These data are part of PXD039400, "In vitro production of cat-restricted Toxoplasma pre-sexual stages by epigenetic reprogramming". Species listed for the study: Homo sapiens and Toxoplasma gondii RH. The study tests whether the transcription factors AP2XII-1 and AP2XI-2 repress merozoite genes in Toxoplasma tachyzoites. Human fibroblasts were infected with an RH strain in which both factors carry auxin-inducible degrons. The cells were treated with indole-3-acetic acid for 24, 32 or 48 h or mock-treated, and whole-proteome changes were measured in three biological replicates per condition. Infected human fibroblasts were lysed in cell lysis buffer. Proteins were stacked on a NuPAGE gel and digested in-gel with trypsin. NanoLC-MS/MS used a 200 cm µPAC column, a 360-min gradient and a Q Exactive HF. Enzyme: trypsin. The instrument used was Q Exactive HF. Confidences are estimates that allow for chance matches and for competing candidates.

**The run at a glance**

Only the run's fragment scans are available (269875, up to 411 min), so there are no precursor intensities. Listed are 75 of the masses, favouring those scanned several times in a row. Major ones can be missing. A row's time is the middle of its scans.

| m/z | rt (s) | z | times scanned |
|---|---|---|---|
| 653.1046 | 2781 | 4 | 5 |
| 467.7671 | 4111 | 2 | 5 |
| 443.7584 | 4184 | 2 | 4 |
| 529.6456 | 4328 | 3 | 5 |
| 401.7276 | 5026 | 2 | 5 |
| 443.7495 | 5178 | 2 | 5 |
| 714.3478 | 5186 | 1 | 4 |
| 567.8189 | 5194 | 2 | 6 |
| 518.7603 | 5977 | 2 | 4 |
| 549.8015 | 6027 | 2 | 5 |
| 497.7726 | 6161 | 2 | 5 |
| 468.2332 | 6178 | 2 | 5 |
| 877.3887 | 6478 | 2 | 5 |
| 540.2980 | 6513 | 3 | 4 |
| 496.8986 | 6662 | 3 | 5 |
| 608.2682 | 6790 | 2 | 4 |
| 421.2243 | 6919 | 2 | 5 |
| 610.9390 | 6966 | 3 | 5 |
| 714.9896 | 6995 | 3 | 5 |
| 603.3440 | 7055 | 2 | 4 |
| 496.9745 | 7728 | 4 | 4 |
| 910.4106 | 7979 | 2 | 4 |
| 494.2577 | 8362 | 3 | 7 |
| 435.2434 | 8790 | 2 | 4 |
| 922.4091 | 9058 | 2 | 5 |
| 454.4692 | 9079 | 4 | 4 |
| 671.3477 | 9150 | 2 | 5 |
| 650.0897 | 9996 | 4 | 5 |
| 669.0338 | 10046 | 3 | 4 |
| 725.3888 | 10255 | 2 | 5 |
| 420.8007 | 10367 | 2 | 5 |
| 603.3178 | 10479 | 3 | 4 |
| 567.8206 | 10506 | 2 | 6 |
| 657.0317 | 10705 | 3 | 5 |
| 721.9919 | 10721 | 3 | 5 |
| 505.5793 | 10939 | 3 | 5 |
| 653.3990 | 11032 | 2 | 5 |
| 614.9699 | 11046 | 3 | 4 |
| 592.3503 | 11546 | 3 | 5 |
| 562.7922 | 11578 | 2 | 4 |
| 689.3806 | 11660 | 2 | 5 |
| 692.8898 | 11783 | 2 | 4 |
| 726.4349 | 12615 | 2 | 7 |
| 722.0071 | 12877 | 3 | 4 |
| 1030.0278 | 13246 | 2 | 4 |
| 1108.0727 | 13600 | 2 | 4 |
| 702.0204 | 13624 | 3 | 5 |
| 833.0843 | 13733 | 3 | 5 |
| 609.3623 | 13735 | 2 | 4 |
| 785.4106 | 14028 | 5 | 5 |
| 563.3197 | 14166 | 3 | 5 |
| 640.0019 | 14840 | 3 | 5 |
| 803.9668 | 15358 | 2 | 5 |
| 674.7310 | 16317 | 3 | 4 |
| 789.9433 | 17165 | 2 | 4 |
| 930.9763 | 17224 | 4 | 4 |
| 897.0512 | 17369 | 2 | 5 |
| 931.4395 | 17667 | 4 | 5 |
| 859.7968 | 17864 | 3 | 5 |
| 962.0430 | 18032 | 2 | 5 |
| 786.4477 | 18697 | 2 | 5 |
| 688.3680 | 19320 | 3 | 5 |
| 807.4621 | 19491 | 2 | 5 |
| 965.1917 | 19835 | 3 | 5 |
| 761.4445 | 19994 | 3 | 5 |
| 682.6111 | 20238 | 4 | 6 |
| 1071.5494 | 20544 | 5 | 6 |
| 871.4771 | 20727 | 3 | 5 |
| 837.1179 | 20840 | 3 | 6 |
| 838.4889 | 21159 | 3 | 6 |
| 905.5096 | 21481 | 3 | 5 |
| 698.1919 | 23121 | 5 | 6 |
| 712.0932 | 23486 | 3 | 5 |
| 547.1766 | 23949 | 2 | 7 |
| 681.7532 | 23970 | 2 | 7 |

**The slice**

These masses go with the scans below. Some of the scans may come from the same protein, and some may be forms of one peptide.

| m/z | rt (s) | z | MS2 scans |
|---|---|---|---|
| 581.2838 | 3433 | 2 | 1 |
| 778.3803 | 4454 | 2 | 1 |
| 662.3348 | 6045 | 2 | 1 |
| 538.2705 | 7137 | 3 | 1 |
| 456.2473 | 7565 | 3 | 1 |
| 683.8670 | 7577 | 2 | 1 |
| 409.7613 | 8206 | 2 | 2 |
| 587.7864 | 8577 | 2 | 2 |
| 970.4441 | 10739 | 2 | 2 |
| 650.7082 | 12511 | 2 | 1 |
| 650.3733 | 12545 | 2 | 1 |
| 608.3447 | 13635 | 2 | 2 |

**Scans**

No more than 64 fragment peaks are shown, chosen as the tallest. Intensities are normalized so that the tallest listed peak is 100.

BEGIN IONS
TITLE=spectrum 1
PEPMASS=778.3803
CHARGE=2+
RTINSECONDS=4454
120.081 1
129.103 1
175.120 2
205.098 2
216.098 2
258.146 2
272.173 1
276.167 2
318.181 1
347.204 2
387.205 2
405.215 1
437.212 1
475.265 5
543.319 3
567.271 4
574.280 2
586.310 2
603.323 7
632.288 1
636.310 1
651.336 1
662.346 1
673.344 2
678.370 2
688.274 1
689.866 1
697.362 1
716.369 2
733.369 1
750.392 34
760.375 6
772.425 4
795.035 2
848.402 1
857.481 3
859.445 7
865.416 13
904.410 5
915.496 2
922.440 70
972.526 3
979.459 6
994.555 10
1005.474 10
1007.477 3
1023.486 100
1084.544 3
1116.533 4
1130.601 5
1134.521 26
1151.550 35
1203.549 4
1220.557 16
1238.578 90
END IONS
Ranked matches:
1) FGISQTGDFQQATR [99%]
Protein: Uncharacterized protein (TGRH88_008030, A0A7J6KD13, Toxoplasma gondii)
Marked peaks:
| m/z | ion |
|---|---|
| 120.081 | immonium F |
| 175.120 | y1+ |
| 205.098 | b2+ |
| 216.098 | internal SQ |
| 258.146 | internal GIS |
| 276.167 | y2+ |
| 318.181 | b3+ |
| 347.204 | y3+ |
| 387.205 | b4-H2O+ |
| 405.215 | b4+ |
| 475.265 | y4+ |
| 567.271 | y10-H2O++ |
| 603.323 | y5+ |
| 733.369 | y6-NH3+ |
| 750.392 | y6+ |
| 865.416 | y7+ |
| 922.440 | y8+ |
| 1005.474 | y9-H2O+ |
| 1023.486 | y9+ |
| 1134.521 | y10-NH3+ |
| 1151.550 | y10+ |
| 1238.578 | y11+ |

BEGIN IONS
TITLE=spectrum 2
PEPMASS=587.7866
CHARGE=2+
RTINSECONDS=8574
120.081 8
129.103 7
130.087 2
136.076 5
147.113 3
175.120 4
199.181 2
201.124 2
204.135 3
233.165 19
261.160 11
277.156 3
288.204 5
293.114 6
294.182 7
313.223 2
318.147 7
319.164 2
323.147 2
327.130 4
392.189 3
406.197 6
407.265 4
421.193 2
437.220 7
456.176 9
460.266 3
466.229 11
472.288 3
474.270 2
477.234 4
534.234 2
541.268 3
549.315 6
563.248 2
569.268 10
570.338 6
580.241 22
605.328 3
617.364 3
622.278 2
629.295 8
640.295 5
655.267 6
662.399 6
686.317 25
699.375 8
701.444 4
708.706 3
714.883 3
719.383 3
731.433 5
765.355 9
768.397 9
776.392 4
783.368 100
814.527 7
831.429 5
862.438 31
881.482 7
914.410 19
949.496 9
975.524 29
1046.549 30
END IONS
Ranked matches:
1) LFMPGYFDGK [99%]
Protein: Uncharacterized protein (TGRH88_008030, A0A7J6KD13, Toxoplasma gondii)
Marked peaks:
| m/z | ion |
|---|---|
| 120.081 | immonium F |
| 129.103 | y1-H2O+ |
| 130.087 | y1-NH3+ |
| 136.076 | immonium Y |
| 147.113 | y1+ |
| 204.135 | y2+ |
| 233.165 | a2+ |
| 261.160 | b2+ |
| 318.147 | internal PGY |
| 319.164 | y3+ |
| 392.189 | y7++ |
| 466.229 | y4+ |
| 580.241 | internal PGYFD |
| 629.295 | y5+ |
| 686.317 | y6+ |
| 765.355 | y7-H2O+ |
| 783.368 | y7+ |
| 914.410 | y8+ |
Likely interfering peptide: KAIYEYLFK [z=2] - y2+ 294.182, b3+ 313.223, y3+ 407.265, b5+ 605.328, y5+ 699.375, b6+ 768.397, y6+ 862.438, b7+ 881.482, y7+ 975.524

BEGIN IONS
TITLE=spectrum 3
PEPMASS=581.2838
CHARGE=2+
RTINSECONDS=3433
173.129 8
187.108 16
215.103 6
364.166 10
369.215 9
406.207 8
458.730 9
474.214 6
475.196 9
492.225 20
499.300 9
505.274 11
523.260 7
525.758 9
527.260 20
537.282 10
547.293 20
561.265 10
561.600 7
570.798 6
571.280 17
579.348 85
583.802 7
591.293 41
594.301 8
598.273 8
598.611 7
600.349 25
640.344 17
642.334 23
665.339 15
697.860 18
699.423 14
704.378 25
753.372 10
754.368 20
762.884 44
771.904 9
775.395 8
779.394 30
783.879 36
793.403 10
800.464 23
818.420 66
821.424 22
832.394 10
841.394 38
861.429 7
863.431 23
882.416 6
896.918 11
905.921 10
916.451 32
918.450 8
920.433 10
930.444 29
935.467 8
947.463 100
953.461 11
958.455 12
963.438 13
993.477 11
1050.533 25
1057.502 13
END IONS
Ranked matches:
1) DVENLVQGC(cam)K [99%]
Protein: Uncharacterized protein (TGRH88_008030, A0A7J6KD13, Toxoplasma gondii)
Marked peaks:
| m/z | ion |
|---|---|
| 187.108 | a2+ |
| 215.103 | b2+ |
| 364.166 | y3+ |
| 474.214 | y4-H2O+ |
| 475.196 | y4-NH3+ |
| 492.225 | y4+ |
| 571.280 | b5+ |
| 591.293 | y5+ |
| 704.378 | y6+ |
| 818.420 | y7+ |
| 930.444 | y8-NH3+ |
| 947.463 | y8+ |

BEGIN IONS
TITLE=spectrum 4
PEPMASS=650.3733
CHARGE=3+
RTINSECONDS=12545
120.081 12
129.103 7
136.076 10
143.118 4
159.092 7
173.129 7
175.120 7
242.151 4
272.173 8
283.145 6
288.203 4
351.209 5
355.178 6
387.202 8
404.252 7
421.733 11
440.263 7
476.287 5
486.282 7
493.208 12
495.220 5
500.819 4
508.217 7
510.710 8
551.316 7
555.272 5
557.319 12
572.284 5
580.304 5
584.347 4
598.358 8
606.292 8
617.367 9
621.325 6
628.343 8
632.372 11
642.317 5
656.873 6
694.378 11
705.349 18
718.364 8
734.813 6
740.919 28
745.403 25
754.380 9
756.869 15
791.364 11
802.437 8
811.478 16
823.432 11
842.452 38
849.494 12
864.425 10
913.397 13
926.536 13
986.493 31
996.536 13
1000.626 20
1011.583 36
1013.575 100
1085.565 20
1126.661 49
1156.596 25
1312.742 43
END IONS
Ranked matches:
1) AAVNLPAWLSTNIRPTPK [90%]
Protein: Uncharacterized protein (TGRH88_008030, A0A7J6KD13, Toxoplasma gondii)
Marked peaks:
| m/z | ion |
|---|---|
| 129.103 | y1-H2O+ |
| 159.092 | immonium W |
| 242.151 | b3+ |
| 355.178 | internal PAW |
| 387.202 | internal WLS |
| 656.873 | y11++ |
| 740.919 | y13++ |
| 926.536 | y8+ |
| 1013.575 | y9+ |
| 1126.661 | y10+ |
| 1312.742 | y11+ |

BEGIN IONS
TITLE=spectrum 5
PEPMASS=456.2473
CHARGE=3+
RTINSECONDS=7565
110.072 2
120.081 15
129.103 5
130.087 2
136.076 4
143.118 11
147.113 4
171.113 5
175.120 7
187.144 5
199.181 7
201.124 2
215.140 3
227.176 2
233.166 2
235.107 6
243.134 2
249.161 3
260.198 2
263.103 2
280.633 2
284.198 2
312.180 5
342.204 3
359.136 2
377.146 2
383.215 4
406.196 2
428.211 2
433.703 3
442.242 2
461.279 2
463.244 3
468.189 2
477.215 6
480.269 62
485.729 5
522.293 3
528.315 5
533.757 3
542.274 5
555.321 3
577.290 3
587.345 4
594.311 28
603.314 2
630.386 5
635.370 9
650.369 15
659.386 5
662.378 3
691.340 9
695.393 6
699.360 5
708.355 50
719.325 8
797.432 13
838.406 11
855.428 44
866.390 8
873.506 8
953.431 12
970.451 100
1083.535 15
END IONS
Ranked matches:
1) GLLLDFNNPAHR [99%]
Protein: Uncharacterized protein (TGRH88_008030, A0A7J6KD13, Toxoplasma gondii)
Marked peaks:
| m/z | ion |
|---|---|
| 110.072 | immonium H |
| 120.081 | immonium F |
| 143.118 | a2+ |
| 171.113 | b2+ |
| 175.120 | y1+ |
| 199.181 | internal LL-CO |
| 227.176 | internal LL |
| 235.107 | internal DF-CO |
| 263.103 | internal DF |
| 284.198 | b3+ |
| 312.180 | y2+ |
| 342.204 | internal LLD |
| 377.146 | internal DFN |
| 383.215 | y3+ |
| 463.244 | y4-NH3+ |
| 477.215 | y8-NH3++ |
| 480.269 | y4+ |
| 485.729 | y8++ |
| 533.757 | y9-NH3++ |
| 542.274 | y9++ |
| 577.290 | y5-NH3+ |
| 594.311 | y5+ |
| 708.355 | y6+ |
| 855.428 | y7+ |
| 953.431 | y8-NH3+ |
| 970.451 | y8+ |
| 1083.535 | y9+ |

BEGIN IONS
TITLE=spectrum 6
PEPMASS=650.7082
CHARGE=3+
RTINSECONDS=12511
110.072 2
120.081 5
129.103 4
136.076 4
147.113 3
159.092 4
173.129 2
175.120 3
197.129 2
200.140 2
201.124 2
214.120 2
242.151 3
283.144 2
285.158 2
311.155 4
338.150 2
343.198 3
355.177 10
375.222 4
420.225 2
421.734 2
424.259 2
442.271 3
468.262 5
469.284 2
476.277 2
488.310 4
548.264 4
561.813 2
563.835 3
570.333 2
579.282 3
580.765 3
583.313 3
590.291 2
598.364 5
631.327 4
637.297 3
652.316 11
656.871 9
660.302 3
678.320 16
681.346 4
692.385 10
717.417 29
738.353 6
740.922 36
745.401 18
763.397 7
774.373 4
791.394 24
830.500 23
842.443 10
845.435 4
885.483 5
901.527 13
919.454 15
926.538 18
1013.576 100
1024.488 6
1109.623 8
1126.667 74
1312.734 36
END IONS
Ranked matches:
1) AAVNLPAWLSTNIRPTPK as its M+1 isotope [99%]
Protein: Uncharacterized protein (TGRH88_008030, A0A7J6KD13, Toxoplasma gondii)
Marked peaks:
| m/z | ion |
|---|---|
| 129.103 | y1-H2O+ |
| 147.113 | y1+ |
| 159.092 | immonium W |
| 173.129 | internal LS-CO |
| 201.124 | internal LS |
| 214.120 | internal VN |
| 242.151 | b3+ |
| 285.158 | internal AVN |
| 355.177 | internal PAW |
| 424.259 | y4-H2O+ |
| 442.271 | y4+ |
| 468.262 | internal LPAW |
| 469.284 | b5+ |
| 563.835 | y10++ |
| 598.364 | y5+ |
| 656.871 | y11++ |
| 692.385 | y12++ |
| 740.922 | y13++ |
| 926.538 | y8+ |
| 1013.576 | y9+ |
| 1109.623 | y10-NH3+ |
| 1126.667 | y10+ |
| 1312.734 | y11+ |

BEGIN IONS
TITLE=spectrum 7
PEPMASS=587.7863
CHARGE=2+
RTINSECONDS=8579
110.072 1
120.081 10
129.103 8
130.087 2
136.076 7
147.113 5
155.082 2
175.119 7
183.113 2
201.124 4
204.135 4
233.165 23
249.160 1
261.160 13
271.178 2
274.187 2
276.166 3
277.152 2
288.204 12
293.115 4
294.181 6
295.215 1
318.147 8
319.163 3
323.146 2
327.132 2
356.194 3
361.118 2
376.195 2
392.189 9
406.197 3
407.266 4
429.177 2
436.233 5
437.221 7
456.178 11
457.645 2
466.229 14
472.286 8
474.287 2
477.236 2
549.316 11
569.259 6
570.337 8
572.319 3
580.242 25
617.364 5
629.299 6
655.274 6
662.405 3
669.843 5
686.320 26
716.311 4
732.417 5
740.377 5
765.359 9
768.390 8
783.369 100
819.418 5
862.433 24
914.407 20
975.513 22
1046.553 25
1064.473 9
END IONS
Same precursor as scan 2 and at about the same time. The peaks in common include that scan's y2+, y3+, y4+, y5+, y6+, y7+, y7++ and y8+.
Ranked matches:
1) LFMPGYFDGK [99%]
Protein: Uncharacterized protein (TGRH88_008030, A0A7J6KD13, Toxoplasma gondii)
Marked peaks:
| m/z | ion |
|---|---|
| 120.081 | immonium F |
| 129.103 | y1-H2O+ |
| 130.087 | y1-NH3+ |
| 136.076 | immonium Y |
| 147.113 | y1+ |
| 155.082 | internal PG |
| 204.135 | y2+ |
| 233.165 | a2+ |
| 261.160 | b2+ |
| 318.147 | internal PGY |
| 319.163 | y3+ |
| 392.189 | y7++ |
| 466.229 | y4+ |
| 580.242 | internal PGYFD |
| 629.299 | y5+ |
| 686.320 | y6+ |
| 765.359 | y7-H2O+ |
| 783.369 | y7+ |
| 914.407 | y8+ |
Likely interfering peptide: KAIYEYLFK [z=2] - y2+ 294.181, y3+ 407.266, b6+ 768.390, y6+ 862.433, y8+ 1046.553

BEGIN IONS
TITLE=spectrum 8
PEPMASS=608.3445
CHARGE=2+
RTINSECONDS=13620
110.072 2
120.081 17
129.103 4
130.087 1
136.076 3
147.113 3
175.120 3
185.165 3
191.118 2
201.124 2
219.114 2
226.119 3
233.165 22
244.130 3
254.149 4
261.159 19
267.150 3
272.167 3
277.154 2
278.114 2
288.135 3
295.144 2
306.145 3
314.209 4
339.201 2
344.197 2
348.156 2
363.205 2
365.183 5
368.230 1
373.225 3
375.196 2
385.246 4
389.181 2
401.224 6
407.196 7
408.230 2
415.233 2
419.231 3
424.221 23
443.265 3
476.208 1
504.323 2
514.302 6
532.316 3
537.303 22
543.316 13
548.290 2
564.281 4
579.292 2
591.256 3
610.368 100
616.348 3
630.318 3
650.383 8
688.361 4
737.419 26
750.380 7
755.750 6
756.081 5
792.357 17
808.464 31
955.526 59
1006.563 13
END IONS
Ranked matches:
1) LFFASILYNK [99%]
Protein: Uncharacterized protein (TGRH88_008030, A0A7J6KD13, Toxoplasma gondii)
Marked peaks:
| m/z | ion |
|---|---|
| 120.081 | immonium F |
| 129.103 | y1-H2O+ |
| 130.087 | y1-NH3+ |
| 136.076 | immonium Y |
| 147.113 | y1+ |
| 191.118 | internal FA-CO |
| 201.124 | internal SI |
| 219.114 | internal FA |
| 233.165 | a2+ |
| 244.130 | y2-NH3+ |
| 261.159 | b2+ |
| 267.150 | internal FF-CO |
| 277.154 | internal LY |
| 278.114 | internal YN |
| 288.135 | internal FAS-H2O |
| 295.144 | internal FF |
| 306.145 | internal FAS |
| 314.209 | internal SIL |
| 385.246 | internal ASIL |
| 407.196 | y3-NH3+ |
| 408.230 | b3+ |
| 419.231 | internal FASI |
| 424.221 | y3+ |
| 537.303 | y4+ |
| 548.290 | b5-H2O+ |
| 650.383 | y5+ |
| 737.419 | y6+ |
| 808.464 | y7+ |
| 955.526 | b8+ |

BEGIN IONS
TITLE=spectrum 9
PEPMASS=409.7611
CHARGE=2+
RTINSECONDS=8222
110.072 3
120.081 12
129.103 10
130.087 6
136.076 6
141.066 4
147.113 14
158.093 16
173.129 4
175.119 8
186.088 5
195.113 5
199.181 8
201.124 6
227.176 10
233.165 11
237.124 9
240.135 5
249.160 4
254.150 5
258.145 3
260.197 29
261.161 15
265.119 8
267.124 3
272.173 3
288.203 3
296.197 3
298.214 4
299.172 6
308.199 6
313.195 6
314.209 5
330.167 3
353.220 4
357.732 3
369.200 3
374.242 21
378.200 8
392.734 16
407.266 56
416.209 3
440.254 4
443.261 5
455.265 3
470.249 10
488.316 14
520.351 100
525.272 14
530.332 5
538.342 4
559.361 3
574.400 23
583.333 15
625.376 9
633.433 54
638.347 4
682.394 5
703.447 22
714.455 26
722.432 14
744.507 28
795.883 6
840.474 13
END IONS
Ranked matches:
1) NALLFLK [98%]
Protein: Uncharacterized protein (TGRH88_008030, A0A7J6KD13, Toxoplasma gondii)
Marked peaks:
| m/z | ion |
|---|---|
| 120.081 | immonium F |
| 129.103 | y1-H2O+ |
| 130.087 | y1-NH3+ |
| 147.113 | y1+ |
| 158.093 | a2+ |
| 186.088 | b2+ |
| 199.181 | internal LL-CO |
| 227.176 | internal LL |
| 233.165 | internal LF-CO |
| 260.197 | y2+ |
| 261.161 | internal LF |
| 298.214 | internal ALL |
| 299.172 | b3+ |
| 374.242 | internal LLF |
| 407.266 | y3+ |
| 520.351 | y4+ |
| 633.433 | y5+ |

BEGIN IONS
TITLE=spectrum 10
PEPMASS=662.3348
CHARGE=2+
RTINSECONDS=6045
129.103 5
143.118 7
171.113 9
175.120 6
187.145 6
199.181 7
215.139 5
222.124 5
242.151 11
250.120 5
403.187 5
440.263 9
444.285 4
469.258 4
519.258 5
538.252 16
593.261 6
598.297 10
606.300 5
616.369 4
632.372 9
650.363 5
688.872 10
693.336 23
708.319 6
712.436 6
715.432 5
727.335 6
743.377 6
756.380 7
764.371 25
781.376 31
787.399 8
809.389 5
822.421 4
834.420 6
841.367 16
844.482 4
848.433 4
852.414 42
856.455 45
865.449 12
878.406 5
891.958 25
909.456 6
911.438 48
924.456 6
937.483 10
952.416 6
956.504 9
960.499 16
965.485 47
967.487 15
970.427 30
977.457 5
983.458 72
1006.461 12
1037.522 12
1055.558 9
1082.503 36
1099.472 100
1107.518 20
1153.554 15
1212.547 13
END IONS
Ranked matches:
1) AVAVMASGVFDEK [99%]
Protein: Uncharacterized protein (TGRH88_008030, A0A7J6KD13, Toxoplasma gondii)
Marked peaks:
| m/z | ion |
|---|---|
| 129.103 | y1-H2O+ |
| 143.118 | a2+ |
| 171.113 | b2+ |
| 242.151 | b3+ |
| 538.252 | y4+ |
| 781.376 | y7+ |
| 852.414 | y8+ |
| 983.458 | y9+ |
| 1153.554 | y11+ |
Likely interfering peptide: LIEENEEFFR [z=2] - y1+ 175.120, y3+ 469.258, y4+ 598.297, y7+ 970.427, y8+ 1099.472

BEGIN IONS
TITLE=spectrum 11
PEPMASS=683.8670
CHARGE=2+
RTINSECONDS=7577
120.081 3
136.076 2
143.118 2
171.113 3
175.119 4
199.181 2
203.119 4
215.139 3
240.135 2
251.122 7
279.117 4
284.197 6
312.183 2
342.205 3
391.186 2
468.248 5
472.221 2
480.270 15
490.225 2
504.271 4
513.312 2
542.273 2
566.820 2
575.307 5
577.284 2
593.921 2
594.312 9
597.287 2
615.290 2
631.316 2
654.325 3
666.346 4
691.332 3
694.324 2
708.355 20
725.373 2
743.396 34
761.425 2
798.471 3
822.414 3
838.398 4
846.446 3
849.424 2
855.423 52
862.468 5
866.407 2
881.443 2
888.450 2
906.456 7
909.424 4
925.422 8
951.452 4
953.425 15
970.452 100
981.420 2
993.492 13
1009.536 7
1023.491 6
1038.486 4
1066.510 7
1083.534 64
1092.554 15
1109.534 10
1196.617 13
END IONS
The same neutral mass as scan 5, in a different charge state and at about the same time. The peaks in common include that scan's y1+, y4+, y5+, y6+, y7+, y8+, y9+ and y9++.
Ranked matches:
1) GLLLDFNNPAHR [99%]
Protein: Uncharacterized protein (TGRH88_008030, A0A7J6KD13, Toxoplasma gondii)
Marked peaks:
| m/z | ion |
|---|---|
| 120.081 | immonium F |
| 143.118 | a2+ |
| 171.113 | b2+ |
| 175.119 | y1+ |
| 284.197 | b3+ |
| 342.205 | internal LLD |
| 480.270 | y4+ |
| 542.273 | y9++ |
| 577.284 | y5-NH3+ |
| 594.312 | y5+ |
| 691.332 | y6-NH3+ |
| 708.355 | y6+ |
| 838.398 | y7-NH3+ |
| 855.423 | y7+ |
| 953.425 | y8-NH3+ |
| 970.452 | y8+ |
| 1066.510 | y9-NH3+ |
| 1083.534 | y9+ |
| 1196.617 | y10+ |

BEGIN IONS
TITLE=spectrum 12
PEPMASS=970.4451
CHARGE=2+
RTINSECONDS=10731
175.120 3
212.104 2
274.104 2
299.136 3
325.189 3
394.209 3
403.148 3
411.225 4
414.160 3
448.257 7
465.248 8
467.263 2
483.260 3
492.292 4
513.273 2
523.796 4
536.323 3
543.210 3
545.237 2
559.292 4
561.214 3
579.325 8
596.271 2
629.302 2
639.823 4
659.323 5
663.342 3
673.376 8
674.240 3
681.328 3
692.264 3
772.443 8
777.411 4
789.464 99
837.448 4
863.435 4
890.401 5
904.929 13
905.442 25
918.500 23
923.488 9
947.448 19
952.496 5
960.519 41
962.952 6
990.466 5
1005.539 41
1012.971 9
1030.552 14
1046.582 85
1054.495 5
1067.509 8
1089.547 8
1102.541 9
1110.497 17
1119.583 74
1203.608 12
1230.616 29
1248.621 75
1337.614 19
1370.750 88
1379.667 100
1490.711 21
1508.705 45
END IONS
Ranked matches:
1) SADSAEMENSEPLSGLFR [99%]
Protein: Uncharacterized protein (TGRH88_008030, A0A7J6KD13, Toxoplasma gondii)
Marked peaks:
| m/z | ion |
|---|---|
| 175.120 | y1+ |
| 274.104 | b3+ |
| 403.148 | internal DSAE |
| 414.160 | b5-H2O+ |
| 492.292 | y4+ |
| 543.210 | b6-H2O+ |
| 561.214 | b6+ |
| 579.325 | y5+ |
| 674.240 | b7-H2O+ |
| 681.328 | y12-H2O++ |
| 692.264 | b7+ |
| 772.443 | y7-NH3+ |
| 789.464 | y7+ |
| 918.500 | y8+ |
| 1005.539 | y9+ |
| 1102.541 | y10-NH3+ |
| 1119.583 | y10+ |
| 1230.616 | y11-H2O+ |
| 1248.621 | y11+ |
| 1379.667 | y12+ |
| 1490.711 | y13-H2O+ |
| 1508.705 | y13+ |

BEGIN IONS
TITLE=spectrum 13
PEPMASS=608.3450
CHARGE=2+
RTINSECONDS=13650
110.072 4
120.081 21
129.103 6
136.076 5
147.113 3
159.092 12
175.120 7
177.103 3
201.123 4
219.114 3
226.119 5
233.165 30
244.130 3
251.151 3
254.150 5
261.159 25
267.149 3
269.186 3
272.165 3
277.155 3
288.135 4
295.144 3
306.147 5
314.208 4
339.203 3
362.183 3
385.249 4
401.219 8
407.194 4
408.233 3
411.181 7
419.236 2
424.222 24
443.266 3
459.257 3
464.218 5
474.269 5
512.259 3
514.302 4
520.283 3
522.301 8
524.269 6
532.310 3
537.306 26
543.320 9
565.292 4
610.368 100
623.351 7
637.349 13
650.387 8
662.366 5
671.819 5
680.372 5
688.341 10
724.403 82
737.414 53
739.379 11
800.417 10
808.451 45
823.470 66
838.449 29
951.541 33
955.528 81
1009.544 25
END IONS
The same precursor as scan 8. Shared peaks include scan 8's b3+, b8+, y1+, y3+, y4+, y5+, y6+ and y7+.
Ranked matches:
1) LFFASILYNK [99%]
Protein: Uncharacterized protein (TGRH88_008030, A0A7J6KD13, Toxoplasma gondii)
Marked peaks:
| m/z | ion |
|---|---|
| 120.081 | immonium F |
| 129.103 | y1-H2O+ |
| 136.076 | immonium Y |
| 147.113 | y1+ |
| 233.165 | a2+ |
| 244.130 | y2-NH3+ |
| 261.159 | b2+ |
| 288.135 | internal FAS-H2O |
| 306.147 | internal FAS |
| 314.208 | internal SIL |
| 407.194 | y3-NH3+ |
| 408.233 | b3+ |
| 424.222 | y3+ |
| 520.283 | y4-NH3+ |
| 537.306 | y4+ |
| 650.387 | y5+ |
| 737.414 | y6+ |
| 808.451 | y7+ |
| 955.528 | b8+ |

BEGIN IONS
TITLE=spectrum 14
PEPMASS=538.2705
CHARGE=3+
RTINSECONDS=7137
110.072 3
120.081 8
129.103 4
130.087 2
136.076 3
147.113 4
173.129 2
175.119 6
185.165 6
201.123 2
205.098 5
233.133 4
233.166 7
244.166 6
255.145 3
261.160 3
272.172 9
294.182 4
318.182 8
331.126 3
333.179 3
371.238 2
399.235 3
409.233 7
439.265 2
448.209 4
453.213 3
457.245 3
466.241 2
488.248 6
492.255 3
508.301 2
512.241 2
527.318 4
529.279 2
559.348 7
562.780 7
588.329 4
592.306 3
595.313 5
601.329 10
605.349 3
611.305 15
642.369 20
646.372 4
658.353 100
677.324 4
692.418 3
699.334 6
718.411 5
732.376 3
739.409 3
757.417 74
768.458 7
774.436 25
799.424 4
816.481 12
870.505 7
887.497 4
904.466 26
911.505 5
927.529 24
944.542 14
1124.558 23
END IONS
Compared with scan 2, the neutral mass is about 438.23 Da heavier. Recurring here: scan 2's b2+. Shifted by that mass, divided by the ion's charge: scan 2's y2+ to 642.369 (y6+ here), y4+ to 904.466 (y8+ here), y6+ to 1124.558 (y10+ here), y7++ to 611.305 (y11++ here).
Ranked matches:
1) LFMPGYFDGKNPAR [95%]
Protein: Uncharacterized protein (TGRH88_008030, A0A7J6KD13, Toxoplasma gondii)
Marked peaks:
| m/z | ion |
|---|---|
| 120.081 | immonium F |
| 136.076 | immonium Y |
| 175.119 | y1+ |
| 233.166 | a2+ |
| 261.160 | b2+ |
| 562.780 | y10++ |
| 611.305 | y11++ |
| 642.369 | y6+ |
| 904.466 | y8+ |
| 1124.558 | y10+ |
Likely interfering peptide: FGLVGLSEPR [z=2] - b2+ 205.098, y2+ 272.172, b3+ 318.182, y4+ 488.248, y5+ 601.329, y6+ 658.353, y7+ 757.417, y8+ 870.505, y9+ 927.529

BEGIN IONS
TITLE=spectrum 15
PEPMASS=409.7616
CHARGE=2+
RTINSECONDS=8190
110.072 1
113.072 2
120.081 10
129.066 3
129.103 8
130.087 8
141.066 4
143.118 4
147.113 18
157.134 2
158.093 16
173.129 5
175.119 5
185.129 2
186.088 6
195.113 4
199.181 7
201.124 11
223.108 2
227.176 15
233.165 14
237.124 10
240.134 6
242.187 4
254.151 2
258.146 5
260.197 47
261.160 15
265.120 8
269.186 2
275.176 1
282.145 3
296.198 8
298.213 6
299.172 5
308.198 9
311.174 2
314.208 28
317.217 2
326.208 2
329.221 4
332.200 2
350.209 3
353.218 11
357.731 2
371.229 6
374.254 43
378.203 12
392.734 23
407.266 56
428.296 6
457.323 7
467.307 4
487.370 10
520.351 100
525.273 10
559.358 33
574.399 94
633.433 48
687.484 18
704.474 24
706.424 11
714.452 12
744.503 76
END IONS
Same precursor as scan 9. The peaks in common include scan 9's b2+, b3+, y1+, y2+, y3+, y4+ and y5+.
Ranked matches:
1) NALLFLK [99%]
Protein: Uncharacterized protein (TGRH88_008030, A0A7J6KD13, Toxoplasma gondii)
Marked peaks:
| m/z | ion |
|---|---|
| 120.081 | immonium F |
| 129.103 | y1-H2O+ |
| 130.087 | y1-NH3+ |
| 147.113 | y1+ |
| 158.093 | a2+ |
| 186.088 | b2+ |
| 242.187 | y2-H2O+ |
| 260.197 | y2+ |
| 282.145 | b3-NH3+ |
| 298.213 | internal ALL |
| 299.172 | b3+ |
| 407.266 | y3+ |
| 520.351 | y4+ |
| 633.433 | y5+ |
| 704.474 | y6+ |

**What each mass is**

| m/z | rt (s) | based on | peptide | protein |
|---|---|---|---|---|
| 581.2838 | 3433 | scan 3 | DVENLVQGC(cam)K | Uncharacterized protein (A0A7J6KD13) |
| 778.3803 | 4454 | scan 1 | FGISQTGDFQQATR | Uncharacterized protein (A0A7J6KD13) |
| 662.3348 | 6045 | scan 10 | AVAVMASGVFDEK | Uncharacterized protein (A0A7J6KD13) |
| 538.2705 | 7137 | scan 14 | LFMPGYFDGKNPAR | Uncharacterized protein (A0A7J6KD13) |
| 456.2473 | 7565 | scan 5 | GLLLDFNNPAHR | Uncharacterized protein (A0A7J6KD13) |
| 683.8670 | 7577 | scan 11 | GLLLDFNNPAHR | Uncharacterized protein (A0A7J6KD13) |
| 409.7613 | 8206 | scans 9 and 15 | NALLFLK | Uncharacterized protein (A0A7J6KD13) |
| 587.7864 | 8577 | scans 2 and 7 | LFMPGYFDGK | Uncharacterized protein (A0A7J6KD13) |
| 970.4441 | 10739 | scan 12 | SADSAEMENSEPLSGLFR | Uncharacterized protein (A0A7J6KD13) |
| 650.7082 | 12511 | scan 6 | AAVNLPAWLSTNIRPTPK as its M+1 isotope | Uncharacterized protein (A0A7J6KD13) |
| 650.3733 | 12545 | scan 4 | AAVNLPAWLSTNIRPTPK | Uncharacterized protein (A0A7J6KD13) |
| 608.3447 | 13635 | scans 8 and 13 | LFFASILYNK | Uncharacterized protein (A0A7J6KD13) |

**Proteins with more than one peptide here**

- Scans 1, 2, 3, 4, 5, 6, 7, 8, 9, 10, 11, 12, 13, 14 and 15: 10 peptides of Uncharacterized protein (TGRH88_008030, A0A7J6KD13, Toxoplasma gondii). These scans cover residues 1415-1432, 1470-1482, 1501-1514, 1550-1559, 1578-1595, 1612-1647 and 1661-1667 of its 1796 residues.